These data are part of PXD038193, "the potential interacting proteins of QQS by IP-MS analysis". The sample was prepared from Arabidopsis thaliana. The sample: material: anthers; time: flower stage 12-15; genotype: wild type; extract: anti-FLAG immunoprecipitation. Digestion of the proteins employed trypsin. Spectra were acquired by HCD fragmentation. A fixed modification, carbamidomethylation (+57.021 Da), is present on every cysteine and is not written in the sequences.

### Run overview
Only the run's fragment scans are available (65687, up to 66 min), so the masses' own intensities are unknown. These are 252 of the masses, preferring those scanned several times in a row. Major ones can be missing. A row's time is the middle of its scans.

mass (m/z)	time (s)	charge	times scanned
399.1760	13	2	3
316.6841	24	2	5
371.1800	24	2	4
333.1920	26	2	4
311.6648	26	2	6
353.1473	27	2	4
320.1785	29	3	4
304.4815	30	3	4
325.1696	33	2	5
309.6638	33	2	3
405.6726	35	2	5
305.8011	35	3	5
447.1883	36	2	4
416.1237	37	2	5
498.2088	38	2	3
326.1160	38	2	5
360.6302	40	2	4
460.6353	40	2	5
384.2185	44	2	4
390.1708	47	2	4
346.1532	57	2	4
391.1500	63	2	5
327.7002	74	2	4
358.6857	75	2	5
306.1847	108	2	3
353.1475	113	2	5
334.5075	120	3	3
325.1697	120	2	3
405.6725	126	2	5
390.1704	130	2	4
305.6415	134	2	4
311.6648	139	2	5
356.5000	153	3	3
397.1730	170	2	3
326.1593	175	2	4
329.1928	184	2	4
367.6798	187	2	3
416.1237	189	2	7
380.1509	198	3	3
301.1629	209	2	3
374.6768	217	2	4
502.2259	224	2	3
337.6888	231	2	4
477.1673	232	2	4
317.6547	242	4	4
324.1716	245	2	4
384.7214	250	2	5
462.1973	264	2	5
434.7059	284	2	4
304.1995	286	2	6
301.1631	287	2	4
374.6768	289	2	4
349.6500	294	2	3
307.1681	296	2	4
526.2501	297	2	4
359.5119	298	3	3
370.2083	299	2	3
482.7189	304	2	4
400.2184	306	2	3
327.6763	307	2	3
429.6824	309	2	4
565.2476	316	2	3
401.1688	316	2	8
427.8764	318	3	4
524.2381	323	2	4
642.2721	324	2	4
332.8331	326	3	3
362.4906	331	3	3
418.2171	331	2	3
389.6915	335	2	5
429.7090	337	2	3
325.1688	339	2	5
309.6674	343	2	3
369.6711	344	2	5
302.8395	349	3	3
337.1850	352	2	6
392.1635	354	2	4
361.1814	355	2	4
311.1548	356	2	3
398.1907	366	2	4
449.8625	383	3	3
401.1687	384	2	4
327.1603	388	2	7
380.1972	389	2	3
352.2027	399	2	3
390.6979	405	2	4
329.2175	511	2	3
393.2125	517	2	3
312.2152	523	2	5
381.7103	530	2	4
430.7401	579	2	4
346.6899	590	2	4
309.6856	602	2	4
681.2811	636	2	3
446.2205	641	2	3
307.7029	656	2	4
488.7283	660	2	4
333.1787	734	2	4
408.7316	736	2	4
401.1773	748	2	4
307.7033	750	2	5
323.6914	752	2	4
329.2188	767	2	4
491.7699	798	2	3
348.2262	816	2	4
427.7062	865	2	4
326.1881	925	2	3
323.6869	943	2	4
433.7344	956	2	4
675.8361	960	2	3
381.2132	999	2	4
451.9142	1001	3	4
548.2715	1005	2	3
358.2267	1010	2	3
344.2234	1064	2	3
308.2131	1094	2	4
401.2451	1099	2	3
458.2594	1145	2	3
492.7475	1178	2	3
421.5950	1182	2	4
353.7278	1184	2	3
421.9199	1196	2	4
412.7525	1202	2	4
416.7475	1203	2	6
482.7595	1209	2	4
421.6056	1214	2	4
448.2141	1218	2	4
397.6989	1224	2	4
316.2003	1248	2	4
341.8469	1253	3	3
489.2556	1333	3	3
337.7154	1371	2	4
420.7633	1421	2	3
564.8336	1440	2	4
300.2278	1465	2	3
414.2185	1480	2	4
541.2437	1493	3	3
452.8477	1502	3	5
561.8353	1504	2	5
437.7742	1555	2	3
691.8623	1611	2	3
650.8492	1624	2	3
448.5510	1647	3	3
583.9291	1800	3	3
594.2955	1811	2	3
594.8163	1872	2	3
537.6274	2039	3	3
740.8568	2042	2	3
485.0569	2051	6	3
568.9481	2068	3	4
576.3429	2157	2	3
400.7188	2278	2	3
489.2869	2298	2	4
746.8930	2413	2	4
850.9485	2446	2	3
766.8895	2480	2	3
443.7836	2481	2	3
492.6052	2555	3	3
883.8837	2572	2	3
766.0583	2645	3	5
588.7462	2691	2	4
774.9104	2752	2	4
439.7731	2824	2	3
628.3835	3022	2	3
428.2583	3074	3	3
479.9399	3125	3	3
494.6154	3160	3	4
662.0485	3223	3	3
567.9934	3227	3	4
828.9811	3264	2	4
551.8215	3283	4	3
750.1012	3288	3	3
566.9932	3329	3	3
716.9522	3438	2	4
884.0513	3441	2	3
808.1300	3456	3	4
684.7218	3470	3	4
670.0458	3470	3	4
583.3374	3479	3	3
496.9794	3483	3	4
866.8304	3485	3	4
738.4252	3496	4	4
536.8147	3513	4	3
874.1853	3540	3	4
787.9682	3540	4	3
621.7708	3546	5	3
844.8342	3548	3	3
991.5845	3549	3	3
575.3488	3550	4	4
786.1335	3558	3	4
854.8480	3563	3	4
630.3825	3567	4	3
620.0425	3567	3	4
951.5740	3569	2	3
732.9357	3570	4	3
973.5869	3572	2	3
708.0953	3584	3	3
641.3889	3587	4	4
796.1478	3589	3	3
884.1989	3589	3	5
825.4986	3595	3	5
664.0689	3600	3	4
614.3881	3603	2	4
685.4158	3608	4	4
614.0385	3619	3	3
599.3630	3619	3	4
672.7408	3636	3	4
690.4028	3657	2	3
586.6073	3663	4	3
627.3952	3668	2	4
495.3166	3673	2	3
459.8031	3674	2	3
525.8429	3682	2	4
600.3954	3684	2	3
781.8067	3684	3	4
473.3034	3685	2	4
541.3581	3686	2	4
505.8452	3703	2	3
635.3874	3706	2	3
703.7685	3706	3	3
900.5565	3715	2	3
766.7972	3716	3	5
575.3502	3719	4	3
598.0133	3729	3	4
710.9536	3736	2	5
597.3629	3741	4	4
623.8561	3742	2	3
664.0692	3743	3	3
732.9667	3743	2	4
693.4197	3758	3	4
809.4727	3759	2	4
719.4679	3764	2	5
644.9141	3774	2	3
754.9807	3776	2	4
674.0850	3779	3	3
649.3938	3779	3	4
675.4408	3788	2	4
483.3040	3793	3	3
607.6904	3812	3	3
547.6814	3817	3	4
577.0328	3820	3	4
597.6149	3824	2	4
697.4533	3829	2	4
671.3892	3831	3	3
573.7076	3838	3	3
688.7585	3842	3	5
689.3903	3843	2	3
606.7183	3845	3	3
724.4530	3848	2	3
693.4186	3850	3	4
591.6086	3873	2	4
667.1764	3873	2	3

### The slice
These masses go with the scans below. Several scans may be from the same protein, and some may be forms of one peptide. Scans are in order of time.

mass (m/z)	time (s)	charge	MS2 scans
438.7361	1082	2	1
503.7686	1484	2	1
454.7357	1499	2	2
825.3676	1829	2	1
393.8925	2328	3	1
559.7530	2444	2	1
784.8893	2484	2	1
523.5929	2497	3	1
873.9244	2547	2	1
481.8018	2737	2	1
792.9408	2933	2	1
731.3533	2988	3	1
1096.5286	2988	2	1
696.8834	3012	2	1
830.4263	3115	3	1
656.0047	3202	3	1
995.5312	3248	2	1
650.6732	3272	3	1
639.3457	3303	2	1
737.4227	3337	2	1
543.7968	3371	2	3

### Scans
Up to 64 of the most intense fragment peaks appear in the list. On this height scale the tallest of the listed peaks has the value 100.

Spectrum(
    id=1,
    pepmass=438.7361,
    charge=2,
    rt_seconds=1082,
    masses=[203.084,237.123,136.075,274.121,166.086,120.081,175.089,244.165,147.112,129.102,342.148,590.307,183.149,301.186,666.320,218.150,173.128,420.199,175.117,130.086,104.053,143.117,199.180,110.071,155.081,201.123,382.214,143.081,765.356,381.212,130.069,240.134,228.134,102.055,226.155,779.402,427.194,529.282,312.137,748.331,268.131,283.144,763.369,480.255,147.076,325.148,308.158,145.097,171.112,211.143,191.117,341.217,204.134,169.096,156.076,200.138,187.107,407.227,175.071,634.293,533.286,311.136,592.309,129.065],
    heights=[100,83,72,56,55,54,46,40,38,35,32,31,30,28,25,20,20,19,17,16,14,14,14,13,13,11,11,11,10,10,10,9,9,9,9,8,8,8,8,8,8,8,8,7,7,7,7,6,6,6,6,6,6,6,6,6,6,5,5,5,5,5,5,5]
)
Best candidate: IGGYDVPR
Confidence: 50%
Annotation: imm Y = 136.075, y1 = 175.117, a2 = 143.117, b3 = 228.134, y7 = 763.369, b2 = 171.112, a3 = 200.138

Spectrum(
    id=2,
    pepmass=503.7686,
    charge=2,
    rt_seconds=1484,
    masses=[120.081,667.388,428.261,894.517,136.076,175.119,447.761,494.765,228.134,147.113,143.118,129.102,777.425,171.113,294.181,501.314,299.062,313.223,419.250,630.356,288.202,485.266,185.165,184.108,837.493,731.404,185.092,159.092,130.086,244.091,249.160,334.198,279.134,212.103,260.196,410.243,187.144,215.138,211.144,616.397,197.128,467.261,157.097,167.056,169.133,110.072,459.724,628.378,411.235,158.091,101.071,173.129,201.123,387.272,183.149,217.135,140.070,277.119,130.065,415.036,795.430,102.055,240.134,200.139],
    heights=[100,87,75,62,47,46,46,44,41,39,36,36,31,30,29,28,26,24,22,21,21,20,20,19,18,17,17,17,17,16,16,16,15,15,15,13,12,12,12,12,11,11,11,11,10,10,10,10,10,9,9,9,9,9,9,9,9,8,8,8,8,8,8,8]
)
Best candidate: QTFENVLR
Confidence: 99%
Annotation: imm F = 120.081, y1 = 175.119, prec-H2O++ = 494.765, y6 = 777.425, y4 = 501.314, y5 = 630.356, y2 = 288.202, b2-H2O = 212.103, y1-NH3 = 158.091, a1 = 101.071, y3 = 387.272, imm E = 102.055

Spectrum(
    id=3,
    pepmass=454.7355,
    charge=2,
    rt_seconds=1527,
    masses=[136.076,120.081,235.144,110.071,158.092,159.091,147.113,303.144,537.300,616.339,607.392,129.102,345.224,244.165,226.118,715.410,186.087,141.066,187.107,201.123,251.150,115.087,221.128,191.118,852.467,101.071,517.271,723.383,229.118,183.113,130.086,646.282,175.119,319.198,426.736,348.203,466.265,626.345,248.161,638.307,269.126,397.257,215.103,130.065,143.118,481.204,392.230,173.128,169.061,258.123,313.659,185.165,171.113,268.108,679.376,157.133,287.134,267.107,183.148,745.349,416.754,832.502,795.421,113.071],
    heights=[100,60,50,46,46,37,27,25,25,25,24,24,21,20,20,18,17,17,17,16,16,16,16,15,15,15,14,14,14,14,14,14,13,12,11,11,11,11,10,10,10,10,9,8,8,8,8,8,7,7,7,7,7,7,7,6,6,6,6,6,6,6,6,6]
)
Best candidate: NAWAFATK
Confidence: 99%
Annotation: imm F = 120.081, a2 = 158.092, imm W = 159.091, y1 = 147.113, y5 = 537.300, y1-H2O = 129.102, b2 = 186.087, y6 = 723.383, y1-NH3 = 130.086, y3 = 319.198, y4 = 466.265, y2 = 248.161, b2-NH3 = 169.061

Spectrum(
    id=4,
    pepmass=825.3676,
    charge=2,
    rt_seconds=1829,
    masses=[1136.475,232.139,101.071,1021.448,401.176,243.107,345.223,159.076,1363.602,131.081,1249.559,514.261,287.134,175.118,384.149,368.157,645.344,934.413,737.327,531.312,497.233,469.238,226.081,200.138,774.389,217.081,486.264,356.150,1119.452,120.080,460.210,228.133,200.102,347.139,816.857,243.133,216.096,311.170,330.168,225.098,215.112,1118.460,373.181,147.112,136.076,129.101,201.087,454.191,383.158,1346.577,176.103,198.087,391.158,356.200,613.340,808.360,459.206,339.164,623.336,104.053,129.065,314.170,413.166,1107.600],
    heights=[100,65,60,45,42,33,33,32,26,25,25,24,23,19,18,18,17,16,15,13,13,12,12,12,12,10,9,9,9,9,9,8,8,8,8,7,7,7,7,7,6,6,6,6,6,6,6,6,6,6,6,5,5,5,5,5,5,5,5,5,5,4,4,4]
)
Best candidate: SAQNIDSCENWLGR
Confidence: 99%
Annotation: y9 = 1136.475, y2 = 232.139, imm Q = 101.071, y8 = 1021.448, b4 = 401.176, int. QN = 243.107, y3 = 345.223, b2 = 159.076, y11 = 1363.602, a2 = 131.081, y10 = 1249.559, b5 = 514.261, b3 = 287.134, y1 = 175.118, b4-NH3 = 384.149, y5 = 645.344, y7 = 934.413, y12-H2O++ = 737.327, b5-NH3 = 497.233, int. NI-CO = 200.138, y6 = 774.389, a5 = 486.264, int. NI = 228.133, int. AQ = 200.102, prec-NH3++ = 816.857, y2-NH3 = 215.112, y9-H2O = 1118.460, a4 = 373.181, y11-NH3 = 1346.577

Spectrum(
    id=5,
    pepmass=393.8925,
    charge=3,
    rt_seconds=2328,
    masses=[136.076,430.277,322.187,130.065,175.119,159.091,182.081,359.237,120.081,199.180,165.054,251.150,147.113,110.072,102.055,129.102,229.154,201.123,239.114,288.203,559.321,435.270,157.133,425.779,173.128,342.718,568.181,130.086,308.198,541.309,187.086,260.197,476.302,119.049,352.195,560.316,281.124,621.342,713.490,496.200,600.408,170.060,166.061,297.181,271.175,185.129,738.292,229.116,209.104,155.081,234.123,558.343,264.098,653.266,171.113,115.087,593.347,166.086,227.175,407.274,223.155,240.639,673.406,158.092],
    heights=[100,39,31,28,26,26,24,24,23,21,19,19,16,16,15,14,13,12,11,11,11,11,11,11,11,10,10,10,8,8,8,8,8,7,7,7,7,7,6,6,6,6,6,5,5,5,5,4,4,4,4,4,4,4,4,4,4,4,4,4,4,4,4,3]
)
Best candidate: LHAIWEAALR
Confidence: 99%
Annotation: y4 = 430.277, b3 = 322.187, y1 = 175.119, imm W = 159.091, y3 = 359.237, b2 = 251.150, imm H = 110.072, imm E = 102.055, y2 = 288.203, y5 = 559.321, b4 = 435.270, y5-H2O = 541.309, y2-NH3 = 271.175, a4 = 407.274, a2 = 223.155, y1-NH3 = 158.092

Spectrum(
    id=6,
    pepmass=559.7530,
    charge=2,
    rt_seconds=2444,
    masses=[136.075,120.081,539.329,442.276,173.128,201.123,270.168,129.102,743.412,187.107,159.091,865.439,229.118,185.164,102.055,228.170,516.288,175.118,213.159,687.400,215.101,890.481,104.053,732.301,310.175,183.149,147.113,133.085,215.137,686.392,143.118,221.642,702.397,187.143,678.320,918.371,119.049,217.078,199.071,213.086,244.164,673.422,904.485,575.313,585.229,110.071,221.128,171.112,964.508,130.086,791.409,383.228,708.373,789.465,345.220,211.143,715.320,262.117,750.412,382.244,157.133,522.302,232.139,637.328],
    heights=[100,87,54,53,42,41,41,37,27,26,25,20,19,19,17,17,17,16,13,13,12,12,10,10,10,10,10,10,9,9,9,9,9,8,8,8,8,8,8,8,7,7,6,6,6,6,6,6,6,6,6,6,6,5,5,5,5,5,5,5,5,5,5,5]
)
Best candidate: SLWFCDYK
Confidence: 70%
Annotation: imm Y = 136.075, imm F = 120.081, a2 = 173.128, b2 = 201.123, y1-H2O = 129.102, imm W = 159.091, y5 = 732.301, y2 = 310.175, y1 = 147.113, y6 = 918.371, y4 = 585.229, y1-NH3 = 130.086

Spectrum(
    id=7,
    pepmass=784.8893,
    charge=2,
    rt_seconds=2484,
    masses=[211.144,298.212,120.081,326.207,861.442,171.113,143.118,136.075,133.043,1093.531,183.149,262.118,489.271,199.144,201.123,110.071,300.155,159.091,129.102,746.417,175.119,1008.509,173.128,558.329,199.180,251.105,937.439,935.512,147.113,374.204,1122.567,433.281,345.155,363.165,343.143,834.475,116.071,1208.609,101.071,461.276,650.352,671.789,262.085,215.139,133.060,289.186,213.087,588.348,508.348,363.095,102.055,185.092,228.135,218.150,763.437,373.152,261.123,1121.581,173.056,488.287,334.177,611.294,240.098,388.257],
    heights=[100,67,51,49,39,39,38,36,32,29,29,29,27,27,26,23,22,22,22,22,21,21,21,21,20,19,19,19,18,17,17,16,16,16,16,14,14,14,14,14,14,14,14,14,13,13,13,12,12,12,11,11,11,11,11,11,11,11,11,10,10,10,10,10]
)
Best candidate: VTCSDATAIFDVAAK
Confidence: 99%
Annotation: imm F = 120.081, imm C(cam) = 133.043, b2 = 201.123, y1-H2O = 129.102, y7-NH3 = 746.417, a2 = 173.128, y9 = 935.512, y1 = 147.113, b3-H2O = 343.143, y8 = 834.475, y12 = 1208.609, y6 = 650.352, y3 = 289.186, y2 = 218.150, y7 = 763.437, y11 = 1121.581, y4 = 388.257

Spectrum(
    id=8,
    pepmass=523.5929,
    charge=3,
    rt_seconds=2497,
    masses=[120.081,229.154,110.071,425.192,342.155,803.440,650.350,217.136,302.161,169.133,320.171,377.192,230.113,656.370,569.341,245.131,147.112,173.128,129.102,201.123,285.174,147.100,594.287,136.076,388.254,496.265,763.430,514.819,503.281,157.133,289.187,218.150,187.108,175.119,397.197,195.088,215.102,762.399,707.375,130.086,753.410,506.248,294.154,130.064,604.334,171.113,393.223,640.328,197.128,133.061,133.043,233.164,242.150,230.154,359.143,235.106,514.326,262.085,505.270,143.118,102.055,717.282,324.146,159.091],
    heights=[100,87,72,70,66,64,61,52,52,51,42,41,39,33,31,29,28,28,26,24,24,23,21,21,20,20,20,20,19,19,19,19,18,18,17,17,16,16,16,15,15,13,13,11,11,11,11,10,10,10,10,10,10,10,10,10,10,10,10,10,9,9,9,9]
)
The same neutral mass as scan 7, in a different charge state and at about the same time. Shared peaks include that scan's b2, y1, y2, y3, y4, y6 and y7.
Best candidate: VTCSDATAIFDVAAK
Confidence: 99%
Annotation: imm F = 120.081, y6 = 650.350, y1 = 147.112, a2 = 173.128, y1-H2O = 129.102, b2 = 201.123, y4 = 388.254, y7 = 763.430, y5 = 503.281, y3 = 289.187, y2 = 218.150, y1-NH3 = 130.086, imm C(cam) = 133.043, int. VAA = 242.150, b7-H2O = 717.282

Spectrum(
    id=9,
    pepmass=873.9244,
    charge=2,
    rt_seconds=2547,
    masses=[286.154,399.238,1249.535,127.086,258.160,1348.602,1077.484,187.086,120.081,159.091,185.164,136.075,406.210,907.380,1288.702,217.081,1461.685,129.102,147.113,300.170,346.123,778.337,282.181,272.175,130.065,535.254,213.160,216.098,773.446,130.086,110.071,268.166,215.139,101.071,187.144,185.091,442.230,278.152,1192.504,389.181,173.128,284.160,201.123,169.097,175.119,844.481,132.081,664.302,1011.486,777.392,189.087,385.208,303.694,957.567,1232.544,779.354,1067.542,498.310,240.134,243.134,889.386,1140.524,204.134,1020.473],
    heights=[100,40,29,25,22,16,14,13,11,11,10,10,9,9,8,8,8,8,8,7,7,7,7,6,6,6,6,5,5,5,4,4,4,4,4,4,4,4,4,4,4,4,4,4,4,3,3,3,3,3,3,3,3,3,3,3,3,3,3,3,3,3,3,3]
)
Best candidate: VWLVGDGIENEEQMK
Confidence: 99%
Annotation: b2 = 286.154, b3 = 399.238, y11 = 1249.535, a2 = 258.160, y12 = 1348.602, y9 = 1077.484, imm W = 159.091, int. LV-CO = 185.164, y3 = 406.210, y7 = 907.380, y13 = 1461.685, y1-H2O = 129.102, y1 = 147.113, int. WL = 300.170, y6 = 778.337, int. WL-CO = 272.175, y4 = 535.254, int. LV = 213.160, y1-NH3 = 130.086, int. IE-CO = 215.139, imm Q = 101.071, y2 = 278.152, y10 = 1192.504, y3-NH3 = 389.181, y5 = 664.302, int. LVGD = 385.208, b4 = 498.310, int. IE = 243.134, y8 = 1020.473

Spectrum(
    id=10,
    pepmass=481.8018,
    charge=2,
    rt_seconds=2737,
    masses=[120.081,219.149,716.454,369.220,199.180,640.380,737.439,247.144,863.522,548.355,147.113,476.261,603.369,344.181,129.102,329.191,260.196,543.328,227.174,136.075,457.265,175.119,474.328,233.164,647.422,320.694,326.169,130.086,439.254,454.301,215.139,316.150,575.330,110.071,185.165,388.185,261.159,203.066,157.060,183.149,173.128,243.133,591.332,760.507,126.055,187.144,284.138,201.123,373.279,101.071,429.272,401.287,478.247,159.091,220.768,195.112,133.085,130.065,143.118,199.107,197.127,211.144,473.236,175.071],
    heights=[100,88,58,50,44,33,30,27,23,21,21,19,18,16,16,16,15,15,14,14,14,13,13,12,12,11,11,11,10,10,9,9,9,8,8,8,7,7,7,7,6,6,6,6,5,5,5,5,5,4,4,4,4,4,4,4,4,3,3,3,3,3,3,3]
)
Best candidate: VFLETLIK
Confidence: 99%
Annotation: imm F = 120.081, a2 = 219.149, y6 = 716.454, int. LI-CO = 199.180, b2 = 247.144, y7 = 863.522, y1 = 147.113, y5 = 603.369, int. LET = 344.181, y1-H2O = 129.102, y2 = 260.196, int. LI = 227.174, int. LETL = 457.265, y4 = 474.328, int. FL-CO = 233.164, int. LET-H2O = 326.169, y1-NH3 = 130.086, int. TL = 215.139, int. FL = 261.159, int. LE = 243.133, int. TL-CO = 187.144, y3 = 373.279, int. TL-H2O = 197.127

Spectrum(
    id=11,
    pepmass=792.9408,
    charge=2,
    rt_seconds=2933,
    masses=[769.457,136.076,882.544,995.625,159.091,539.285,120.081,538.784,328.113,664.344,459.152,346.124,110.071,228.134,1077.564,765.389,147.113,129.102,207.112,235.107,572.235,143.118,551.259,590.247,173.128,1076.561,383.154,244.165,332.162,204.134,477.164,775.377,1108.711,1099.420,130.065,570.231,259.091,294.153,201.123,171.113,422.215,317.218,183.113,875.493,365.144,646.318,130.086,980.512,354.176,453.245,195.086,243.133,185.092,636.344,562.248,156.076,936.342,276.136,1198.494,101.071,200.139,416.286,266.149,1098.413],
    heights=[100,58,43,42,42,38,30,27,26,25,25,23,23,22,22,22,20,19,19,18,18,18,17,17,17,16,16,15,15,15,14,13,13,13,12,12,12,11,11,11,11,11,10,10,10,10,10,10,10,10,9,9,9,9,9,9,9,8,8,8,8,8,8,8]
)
Best candidate: EESMIILPGQAVGLK
Confidence: 99%
Annotation: y8 = 769.457, y9 = 882.544, y10 = 995.625, b3-H2O = 328.113, b4-H2O = 459.152, b3 = 346.124, int. AVG = 228.134, y1 = 147.113, y1-H2O = 129.102, b5-H2O = 572.235, b5 = 590.247, int. SMI = 332.162, b4 = 477.164, y11 = 1108.711, b2 = 259.091, y3 = 317.218, y1-NH3 = 130.086, int. PGQA = 354.176, int. PGQAV = 453.245, imm Q = 101.071, y4 = 416.286

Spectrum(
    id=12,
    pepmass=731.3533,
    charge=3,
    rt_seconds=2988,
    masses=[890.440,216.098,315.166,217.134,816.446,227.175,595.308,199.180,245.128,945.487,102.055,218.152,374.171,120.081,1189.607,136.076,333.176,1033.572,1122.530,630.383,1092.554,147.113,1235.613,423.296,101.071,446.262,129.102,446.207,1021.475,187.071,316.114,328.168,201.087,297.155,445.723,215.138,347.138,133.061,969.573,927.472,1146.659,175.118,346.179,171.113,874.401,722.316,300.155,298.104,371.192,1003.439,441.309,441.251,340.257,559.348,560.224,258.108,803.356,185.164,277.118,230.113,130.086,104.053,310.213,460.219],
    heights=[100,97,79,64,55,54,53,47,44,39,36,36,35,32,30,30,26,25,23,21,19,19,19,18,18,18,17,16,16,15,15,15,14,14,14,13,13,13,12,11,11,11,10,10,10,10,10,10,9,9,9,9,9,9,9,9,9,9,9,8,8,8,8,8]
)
Best candidate: VSQMIEDAEPFEGEALLDAK
Confidence: 99%
Annotation: b3 = 315.166, y8 = 816.446, y11++ = 595.308, y9 = 945.487, imm E = 102.055, y2 = 218.152, int. EPF = 374.171, imm F = 120.081, y11 = 1189.607, y3 = 333.176, y6 = 630.383, y10 = 1092.554, y1 = 147.113, imm Q = 101.071, y4 = 446.262, y1-H2O = 129.102, b4 = 446.207, int. EDA = 316.114, b3-H2O = 297.155, int. SQM = 347.138, y9-H2O = 927.472, b8 = 874.401, int. LDA = 300.155, int. EDA-H2O = 298.104, int. GEAL = 371.192, b9 = 1003.439, y5 = 559.348, int. GEA = 258.108, b7 = 803.356, y1-NH3 = 130.086, imm M = 104.053, int. SQMI = 460.219

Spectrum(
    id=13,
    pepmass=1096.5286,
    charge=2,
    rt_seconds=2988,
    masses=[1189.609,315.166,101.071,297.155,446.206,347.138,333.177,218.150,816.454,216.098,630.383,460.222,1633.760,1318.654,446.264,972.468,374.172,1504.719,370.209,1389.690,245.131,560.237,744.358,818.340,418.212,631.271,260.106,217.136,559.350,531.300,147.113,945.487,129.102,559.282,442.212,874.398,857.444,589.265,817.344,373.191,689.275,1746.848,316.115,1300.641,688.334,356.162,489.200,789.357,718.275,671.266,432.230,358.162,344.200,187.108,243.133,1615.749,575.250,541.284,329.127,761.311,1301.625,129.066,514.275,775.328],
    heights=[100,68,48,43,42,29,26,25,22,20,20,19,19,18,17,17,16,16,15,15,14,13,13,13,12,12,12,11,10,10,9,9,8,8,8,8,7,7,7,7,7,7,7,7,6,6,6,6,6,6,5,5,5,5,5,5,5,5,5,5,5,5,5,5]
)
Same neutral mass as scan 12, in a different charge state and at about the same time. Recurring here: that scan's y2, y3, y4, y5, y6, y8, y9 and y11.
Best candidate: VSQMIEDAEPFEGEALLDAK
Confidence: 99%
Annotation: y11 = 1189.609, b3 = 315.166, imm Q = 101.071, b3-H2O = 297.155, b4 = 446.206, int. SQM = 347.138, y3 = 333.177, y2 = 218.150, y8 = 816.454, int. SQ = 216.098, y6 = 630.383, int. SQMI = 460.222, y15 = 1633.760, y12 = 1318.654, y4 = 446.264, int. MIE = 374.172, y14 = 1504.719, y13 = 1389.690, int. MI = 245.131, int. PFEGE = 560.237, a4 = 418.212, int. PFEGEA = 631.271, int. QM = 260.106, int. MI-CO = 217.136, y5 = 559.350, y1 = 147.113, y9 = 945.487, y1-H2O = 129.102, b8 = 874.398, int. QMI = 373.191, y16 = 1746.848, int. EDA = 316.115, y12-H2O = 1300.641, b6 = 688.334, int. MIE-H2O = 356.162, int. MIED = 489.200, int. IED = 358.162, b2 = 187.108, int. IE = 243.133, y15-H2O = 1615.749, b5-H2O = 541.284, int. SQM-H2O = 329.127, y12-NH3 = 1301.625

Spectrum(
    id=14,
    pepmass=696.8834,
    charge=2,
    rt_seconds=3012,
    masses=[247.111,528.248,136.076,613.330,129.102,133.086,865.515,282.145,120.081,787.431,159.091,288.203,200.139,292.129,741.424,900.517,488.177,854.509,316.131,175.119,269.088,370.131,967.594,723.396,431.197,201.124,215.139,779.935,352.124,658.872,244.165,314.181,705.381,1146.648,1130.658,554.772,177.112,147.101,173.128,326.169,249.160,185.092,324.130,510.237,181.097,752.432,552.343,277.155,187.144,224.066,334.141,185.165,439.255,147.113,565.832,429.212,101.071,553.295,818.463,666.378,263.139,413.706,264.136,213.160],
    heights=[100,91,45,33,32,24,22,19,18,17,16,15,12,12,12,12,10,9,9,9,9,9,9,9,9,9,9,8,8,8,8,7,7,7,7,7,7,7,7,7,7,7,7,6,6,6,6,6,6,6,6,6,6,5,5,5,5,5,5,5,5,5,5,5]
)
Best candidate: AKNPLDLLPPSPM
Confidence: 99%
Annotation: y2 = 247.111, y5 = 528.248, b8 = 865.515, int. PPS = 282.145, b2 = 200.139, y3-H2O = 316.131, y4 = 431.197, b3 = 314.181, b11 = 1146.648, int. PLD = 326.169, y5-H2O = 510.237, b7 = 752.432, int. PLDLL = 552.343, y3 = 334.141, int. PLDL = 439.255, int. PPS-H2O = 264.136

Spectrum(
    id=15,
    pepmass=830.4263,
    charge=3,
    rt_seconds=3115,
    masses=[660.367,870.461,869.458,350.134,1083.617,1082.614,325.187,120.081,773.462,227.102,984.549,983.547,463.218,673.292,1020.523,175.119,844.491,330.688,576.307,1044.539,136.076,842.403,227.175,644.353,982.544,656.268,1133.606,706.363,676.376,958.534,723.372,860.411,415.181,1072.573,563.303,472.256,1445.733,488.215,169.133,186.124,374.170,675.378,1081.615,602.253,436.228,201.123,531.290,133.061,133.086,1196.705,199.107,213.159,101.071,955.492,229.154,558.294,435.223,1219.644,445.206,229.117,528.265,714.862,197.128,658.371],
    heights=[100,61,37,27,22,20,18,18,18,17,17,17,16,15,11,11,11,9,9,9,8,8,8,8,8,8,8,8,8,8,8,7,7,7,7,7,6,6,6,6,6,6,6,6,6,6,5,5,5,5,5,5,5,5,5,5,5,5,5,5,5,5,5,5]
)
Best candidate: PVQFTAESLAPEFNNAIPSSLTR
Confidence: 99%
Annotation: y6 = 660.367, b3 = 325.187, imm F = 120.081, y7 = 773.462, int. PEFNNA = 673.292, y1 = 175.119, y8 = 844.491, y6++ = 330.688, b10 = 1044.539, b8-H2O = 842.403, y9 = 958.534, y13++ = 723.372, b8 = 860.411, y10 = 1072.573, b4 = 472.256, y13 = 1445.733, int. PEFN = 488.215, a2 = 169.133, y3-H2O++ = 186.124, int. PEF = 374.170, int. PEFNN = 602.253, imm Q = 101.071, b9-H2O = 955.492, y11 = 1219.644, int. APEF = 445.206, y13-NH3++ = 714.862, b2 = 197.128

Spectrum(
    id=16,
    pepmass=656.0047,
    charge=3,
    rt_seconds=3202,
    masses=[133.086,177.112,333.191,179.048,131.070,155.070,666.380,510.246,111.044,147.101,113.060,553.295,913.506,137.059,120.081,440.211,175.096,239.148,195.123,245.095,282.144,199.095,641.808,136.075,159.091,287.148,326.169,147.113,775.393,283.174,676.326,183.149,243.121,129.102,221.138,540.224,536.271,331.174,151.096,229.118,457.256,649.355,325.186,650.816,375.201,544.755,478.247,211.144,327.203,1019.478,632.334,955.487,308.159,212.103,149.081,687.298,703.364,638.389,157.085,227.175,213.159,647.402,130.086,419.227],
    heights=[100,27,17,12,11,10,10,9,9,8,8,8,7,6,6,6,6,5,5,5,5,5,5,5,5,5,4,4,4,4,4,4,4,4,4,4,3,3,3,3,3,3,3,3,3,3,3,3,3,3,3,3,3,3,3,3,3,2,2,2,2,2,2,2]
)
Best candidate: NPLDLLPPSPM(ox)VLDDWK
Confidence: 99%
Annotation: y2 = 333.191, b6 = 666.380, y8++ = 510.246, b5 = 553.295, b4 = 440.211, int. PPS = 282.144, y11-H2O++ = 641.808, imm W = 159.091, int. PLD = 326.169, y1 = 147.113, y6 = 775.393, y5 = 676.326, y1-H2O = 129.102, b5-NH3 = 536.271, b6-NH3 = 649.355, b3 = 325.186, y11++ = 650.816, y9-H2O++ = 544.755, y8-CH4SO++ = 478.247, y8 = 1019.478, y8-CH4SO = 955.487, b3-NH3 = 308.159, b2 = 212.103, int. PM(ox)VLDD = 687.298, a6 = 638.389, y1-NH3 = 130.086

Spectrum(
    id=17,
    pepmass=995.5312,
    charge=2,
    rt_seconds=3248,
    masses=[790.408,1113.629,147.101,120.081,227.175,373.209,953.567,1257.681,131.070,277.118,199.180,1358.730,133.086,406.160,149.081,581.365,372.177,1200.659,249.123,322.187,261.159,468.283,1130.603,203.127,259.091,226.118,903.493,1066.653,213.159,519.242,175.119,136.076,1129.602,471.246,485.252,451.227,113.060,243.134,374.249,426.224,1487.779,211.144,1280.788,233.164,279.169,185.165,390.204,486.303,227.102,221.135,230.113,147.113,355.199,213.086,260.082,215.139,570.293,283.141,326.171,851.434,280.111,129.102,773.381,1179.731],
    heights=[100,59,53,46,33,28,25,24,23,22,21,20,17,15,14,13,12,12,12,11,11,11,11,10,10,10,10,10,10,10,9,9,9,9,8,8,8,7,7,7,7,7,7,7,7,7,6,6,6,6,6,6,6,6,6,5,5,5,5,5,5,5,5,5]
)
Best candidate: ILFEETGSPLIPLEEFR
Confidence: 99%
Annotation: y9 = 1113.629, imm F = 120.081, b2 = 227.175, y11 = 1257.681, int. FE = 277.118, a2 = 199.180, y12 = 1358.730, int. FEE = 406.160, int. LEE = 372.177, b11 = 1200.659, int. FE-CO = 249.123, y2 = 322.187, int. LF = 261.159, int. EE = 259.091, y7 = 903.493, int. LFEE = 519.242, y1 = 175.119, y3 = 451.227, int. LE = 243.134, b3 = 374.249, y13 = 1487.779, int. PL = 211.144, int. LF-CO = 233.164, int. LFE = 390.204, int. GSPL = 355.199, int. LE-CO = 215.139, y6-NH3 = 773.381

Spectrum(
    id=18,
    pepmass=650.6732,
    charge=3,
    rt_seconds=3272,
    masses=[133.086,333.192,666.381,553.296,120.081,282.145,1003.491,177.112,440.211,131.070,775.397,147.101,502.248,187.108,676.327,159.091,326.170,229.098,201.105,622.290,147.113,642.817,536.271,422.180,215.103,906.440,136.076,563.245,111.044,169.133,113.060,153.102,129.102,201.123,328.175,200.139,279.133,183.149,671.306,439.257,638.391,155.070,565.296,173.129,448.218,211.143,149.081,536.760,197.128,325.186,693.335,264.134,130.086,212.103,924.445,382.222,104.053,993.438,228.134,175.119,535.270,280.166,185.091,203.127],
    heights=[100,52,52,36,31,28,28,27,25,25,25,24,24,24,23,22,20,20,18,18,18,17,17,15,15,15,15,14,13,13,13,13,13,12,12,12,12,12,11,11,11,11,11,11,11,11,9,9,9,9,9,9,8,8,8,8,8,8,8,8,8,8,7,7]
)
Relative to scan 16, the neutral mass is about 15.99 Da lighter. Shared peaks include scan 16's b3, b4, b5, b6, y1, y2, y5 and y6. Shifted by that mass, divided by the ion's charge: scan 16's y8 to 1003.491, y8++ to 502.248, y11++ to 642.817.
Best candidate: NPLDLLPPSPMVLDDWK
Confidence: 99%
Annotation: y2 = 333.192, b6 = 666.381, b5 = 553.296, int. PPS = 282.145, y8 = 1003.491, b4 = 440.211, y6 = 775.397, y8++ = 502.248, y5 = 676.327, imm W = 159.091, int. PLD = 326.170, y1 = 147.113, y11++ = 642.817, b5-NH3 = 536.271, y7 = 906.440, y4 = 563.245, y1-H2O = 129.102, int. PMVLDD = 671.306, int. PLDL = 439.257, a6 = 638.391, y3 = 448.218, y9-H2O++ = 536.760, b3 = 325.186, int. PPS-H2O = 264.134, y1-NH3 = 130.086, b2 = 212.103, imm M = 104.053

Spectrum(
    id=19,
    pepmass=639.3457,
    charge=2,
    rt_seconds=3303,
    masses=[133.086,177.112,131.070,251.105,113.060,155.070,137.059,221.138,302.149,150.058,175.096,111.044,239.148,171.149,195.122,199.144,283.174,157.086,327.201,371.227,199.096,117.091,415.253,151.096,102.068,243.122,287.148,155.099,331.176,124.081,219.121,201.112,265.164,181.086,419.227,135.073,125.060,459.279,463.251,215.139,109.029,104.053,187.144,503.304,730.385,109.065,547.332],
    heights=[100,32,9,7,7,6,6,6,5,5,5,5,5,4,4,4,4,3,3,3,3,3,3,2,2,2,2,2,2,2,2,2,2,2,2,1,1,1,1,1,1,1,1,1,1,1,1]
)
Best candidate: VVMATDLLALTM
Confidence: 65%
Annotation: y2 = 251.105, y1 = 150.058, a2 = 171.149, b2 = 199.144, imm M = 104.053, b7 = 730.385

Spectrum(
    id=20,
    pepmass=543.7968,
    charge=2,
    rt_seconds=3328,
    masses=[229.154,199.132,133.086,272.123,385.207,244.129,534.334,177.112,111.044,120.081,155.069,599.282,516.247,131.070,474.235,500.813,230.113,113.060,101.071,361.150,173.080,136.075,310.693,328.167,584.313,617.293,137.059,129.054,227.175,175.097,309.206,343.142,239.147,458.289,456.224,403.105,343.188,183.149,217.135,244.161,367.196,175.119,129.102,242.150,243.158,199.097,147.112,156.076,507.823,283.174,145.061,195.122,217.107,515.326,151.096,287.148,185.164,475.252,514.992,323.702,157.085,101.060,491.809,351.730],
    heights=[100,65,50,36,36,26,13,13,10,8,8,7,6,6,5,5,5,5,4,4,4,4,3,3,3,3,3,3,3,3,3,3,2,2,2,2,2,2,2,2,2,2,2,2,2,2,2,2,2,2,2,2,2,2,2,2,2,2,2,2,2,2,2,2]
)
Best candidate: unidentified

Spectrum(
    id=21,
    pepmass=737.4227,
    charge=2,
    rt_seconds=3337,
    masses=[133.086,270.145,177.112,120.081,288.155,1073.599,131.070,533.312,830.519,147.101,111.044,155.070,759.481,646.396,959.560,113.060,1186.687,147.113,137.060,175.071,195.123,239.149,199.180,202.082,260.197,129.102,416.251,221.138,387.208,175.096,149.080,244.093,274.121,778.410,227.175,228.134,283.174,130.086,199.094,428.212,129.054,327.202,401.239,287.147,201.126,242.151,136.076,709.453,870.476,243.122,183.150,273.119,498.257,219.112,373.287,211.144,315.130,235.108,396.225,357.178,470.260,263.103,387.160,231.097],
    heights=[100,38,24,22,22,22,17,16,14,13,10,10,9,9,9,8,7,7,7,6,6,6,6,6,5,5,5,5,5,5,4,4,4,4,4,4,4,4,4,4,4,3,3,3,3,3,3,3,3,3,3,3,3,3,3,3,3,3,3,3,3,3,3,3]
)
Best candidate: SSLLNEALICLLK
Confidence: 99%
Annotation: b3-H2O = 270.145, b3 = 288.155, y9 = 1073.599, y4 = 533.312, y7 = 830.519, y6 = 759.481, y5 = 646.396, y8 = 959.560, y10 = 1186.687, y1 = 147.113, b2 = 175.071, y2 = 260.197, y1-H2O = 129.102, int. LIC = 387.208, y1-NH3 = 130.086, int. LNEA = 428.212, b4 = 401.239, b5-NH3 = 498.257, int. NEA = 315.130, int. LNE = 357.178, int. LLNE = 470.260

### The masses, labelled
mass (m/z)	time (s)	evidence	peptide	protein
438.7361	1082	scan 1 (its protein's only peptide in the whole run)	IGGYDVPR (uncertain)	CYP81F1 (or a close relative), if the peptide is right (rests on one peptide)
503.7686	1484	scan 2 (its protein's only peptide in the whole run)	QTFENVLR	RABA2B (rests on one peptide)
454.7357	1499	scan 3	NAWAFATK	LHCB3
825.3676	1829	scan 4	SAQNIDSCENWLGR	At1g02190 (or a close relative)
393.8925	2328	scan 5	LHAIWEAALR	At1g02190
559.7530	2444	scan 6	SLWFCDYK (uncertain)	At1g57720 (or a close relative), if the peptide is right
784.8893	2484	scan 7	VTCSDATAIFDVAAK	GLDP2
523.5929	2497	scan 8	VTCSDATAIFDVAAK	GLDP2
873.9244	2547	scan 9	VWLVGDGIENEEQMK	At1g02190
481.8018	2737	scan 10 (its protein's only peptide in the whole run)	VFLETLIK	DUF1995 domain-containing protein (A0A5S9Y7W3) (rests on one peptide)
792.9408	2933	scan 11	EESMIILPGQAVGLK	TAT
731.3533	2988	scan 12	VSQMIEDAEPFEGEALLDAK	At1g57720 (or a close relative)
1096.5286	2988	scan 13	VSQMIEDAEPFEGEALLDAK	At1g57720 (or a close relative)
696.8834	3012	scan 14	AKNPLDLLPPSPM	At1g57720 (or a close relative)
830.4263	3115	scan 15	PVQFTAESLAPEFNNAIPSSLTR	GLDP2
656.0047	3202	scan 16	NPLDLLPPSPM(ox)VLDDWK	At1g57720 (or a close relative)
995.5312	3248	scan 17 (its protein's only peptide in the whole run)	ILFEETGSPLIPLEEFR	HRU1 (rests on one peptide)
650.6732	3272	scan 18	NPLDLLPPSPMVLDDWK	At1g57720 (or a close relative)
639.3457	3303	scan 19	VVMATDLLALTM (uncertain)	GLDP2, if the peptide is right
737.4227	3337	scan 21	SSLLNEALICLLK	ANN4
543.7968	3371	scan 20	not assigned	-

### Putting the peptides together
- Scans 4, 5 and 9: 3 peptides of Protein CER1-like 1 (At1g02190, F4HVX7). These scans cover residues 513-527, 562-575 and 607-616 of its 627 residues. 1 of the peptides could also come from a close relative.
- Scans 7, 8 and 15: 2 peptides of Glycine dehydrogenase (decarboxylating) 2, mitochondrial (GLDP2, O80988). These scans cover residues 467-481 and 519-541 of its 1044 residues. Scan 19 may belong here too.
- Scans 12, 13, 14, 16 and 18: 3 peptides of Probable elongation factor 1-gamma 2 (At1g57720, Q9FVT2). These scans cover residues 253-271 and 391-410 of its 413 residues. Each could also come from a close relative. Scan 6 may belong here too.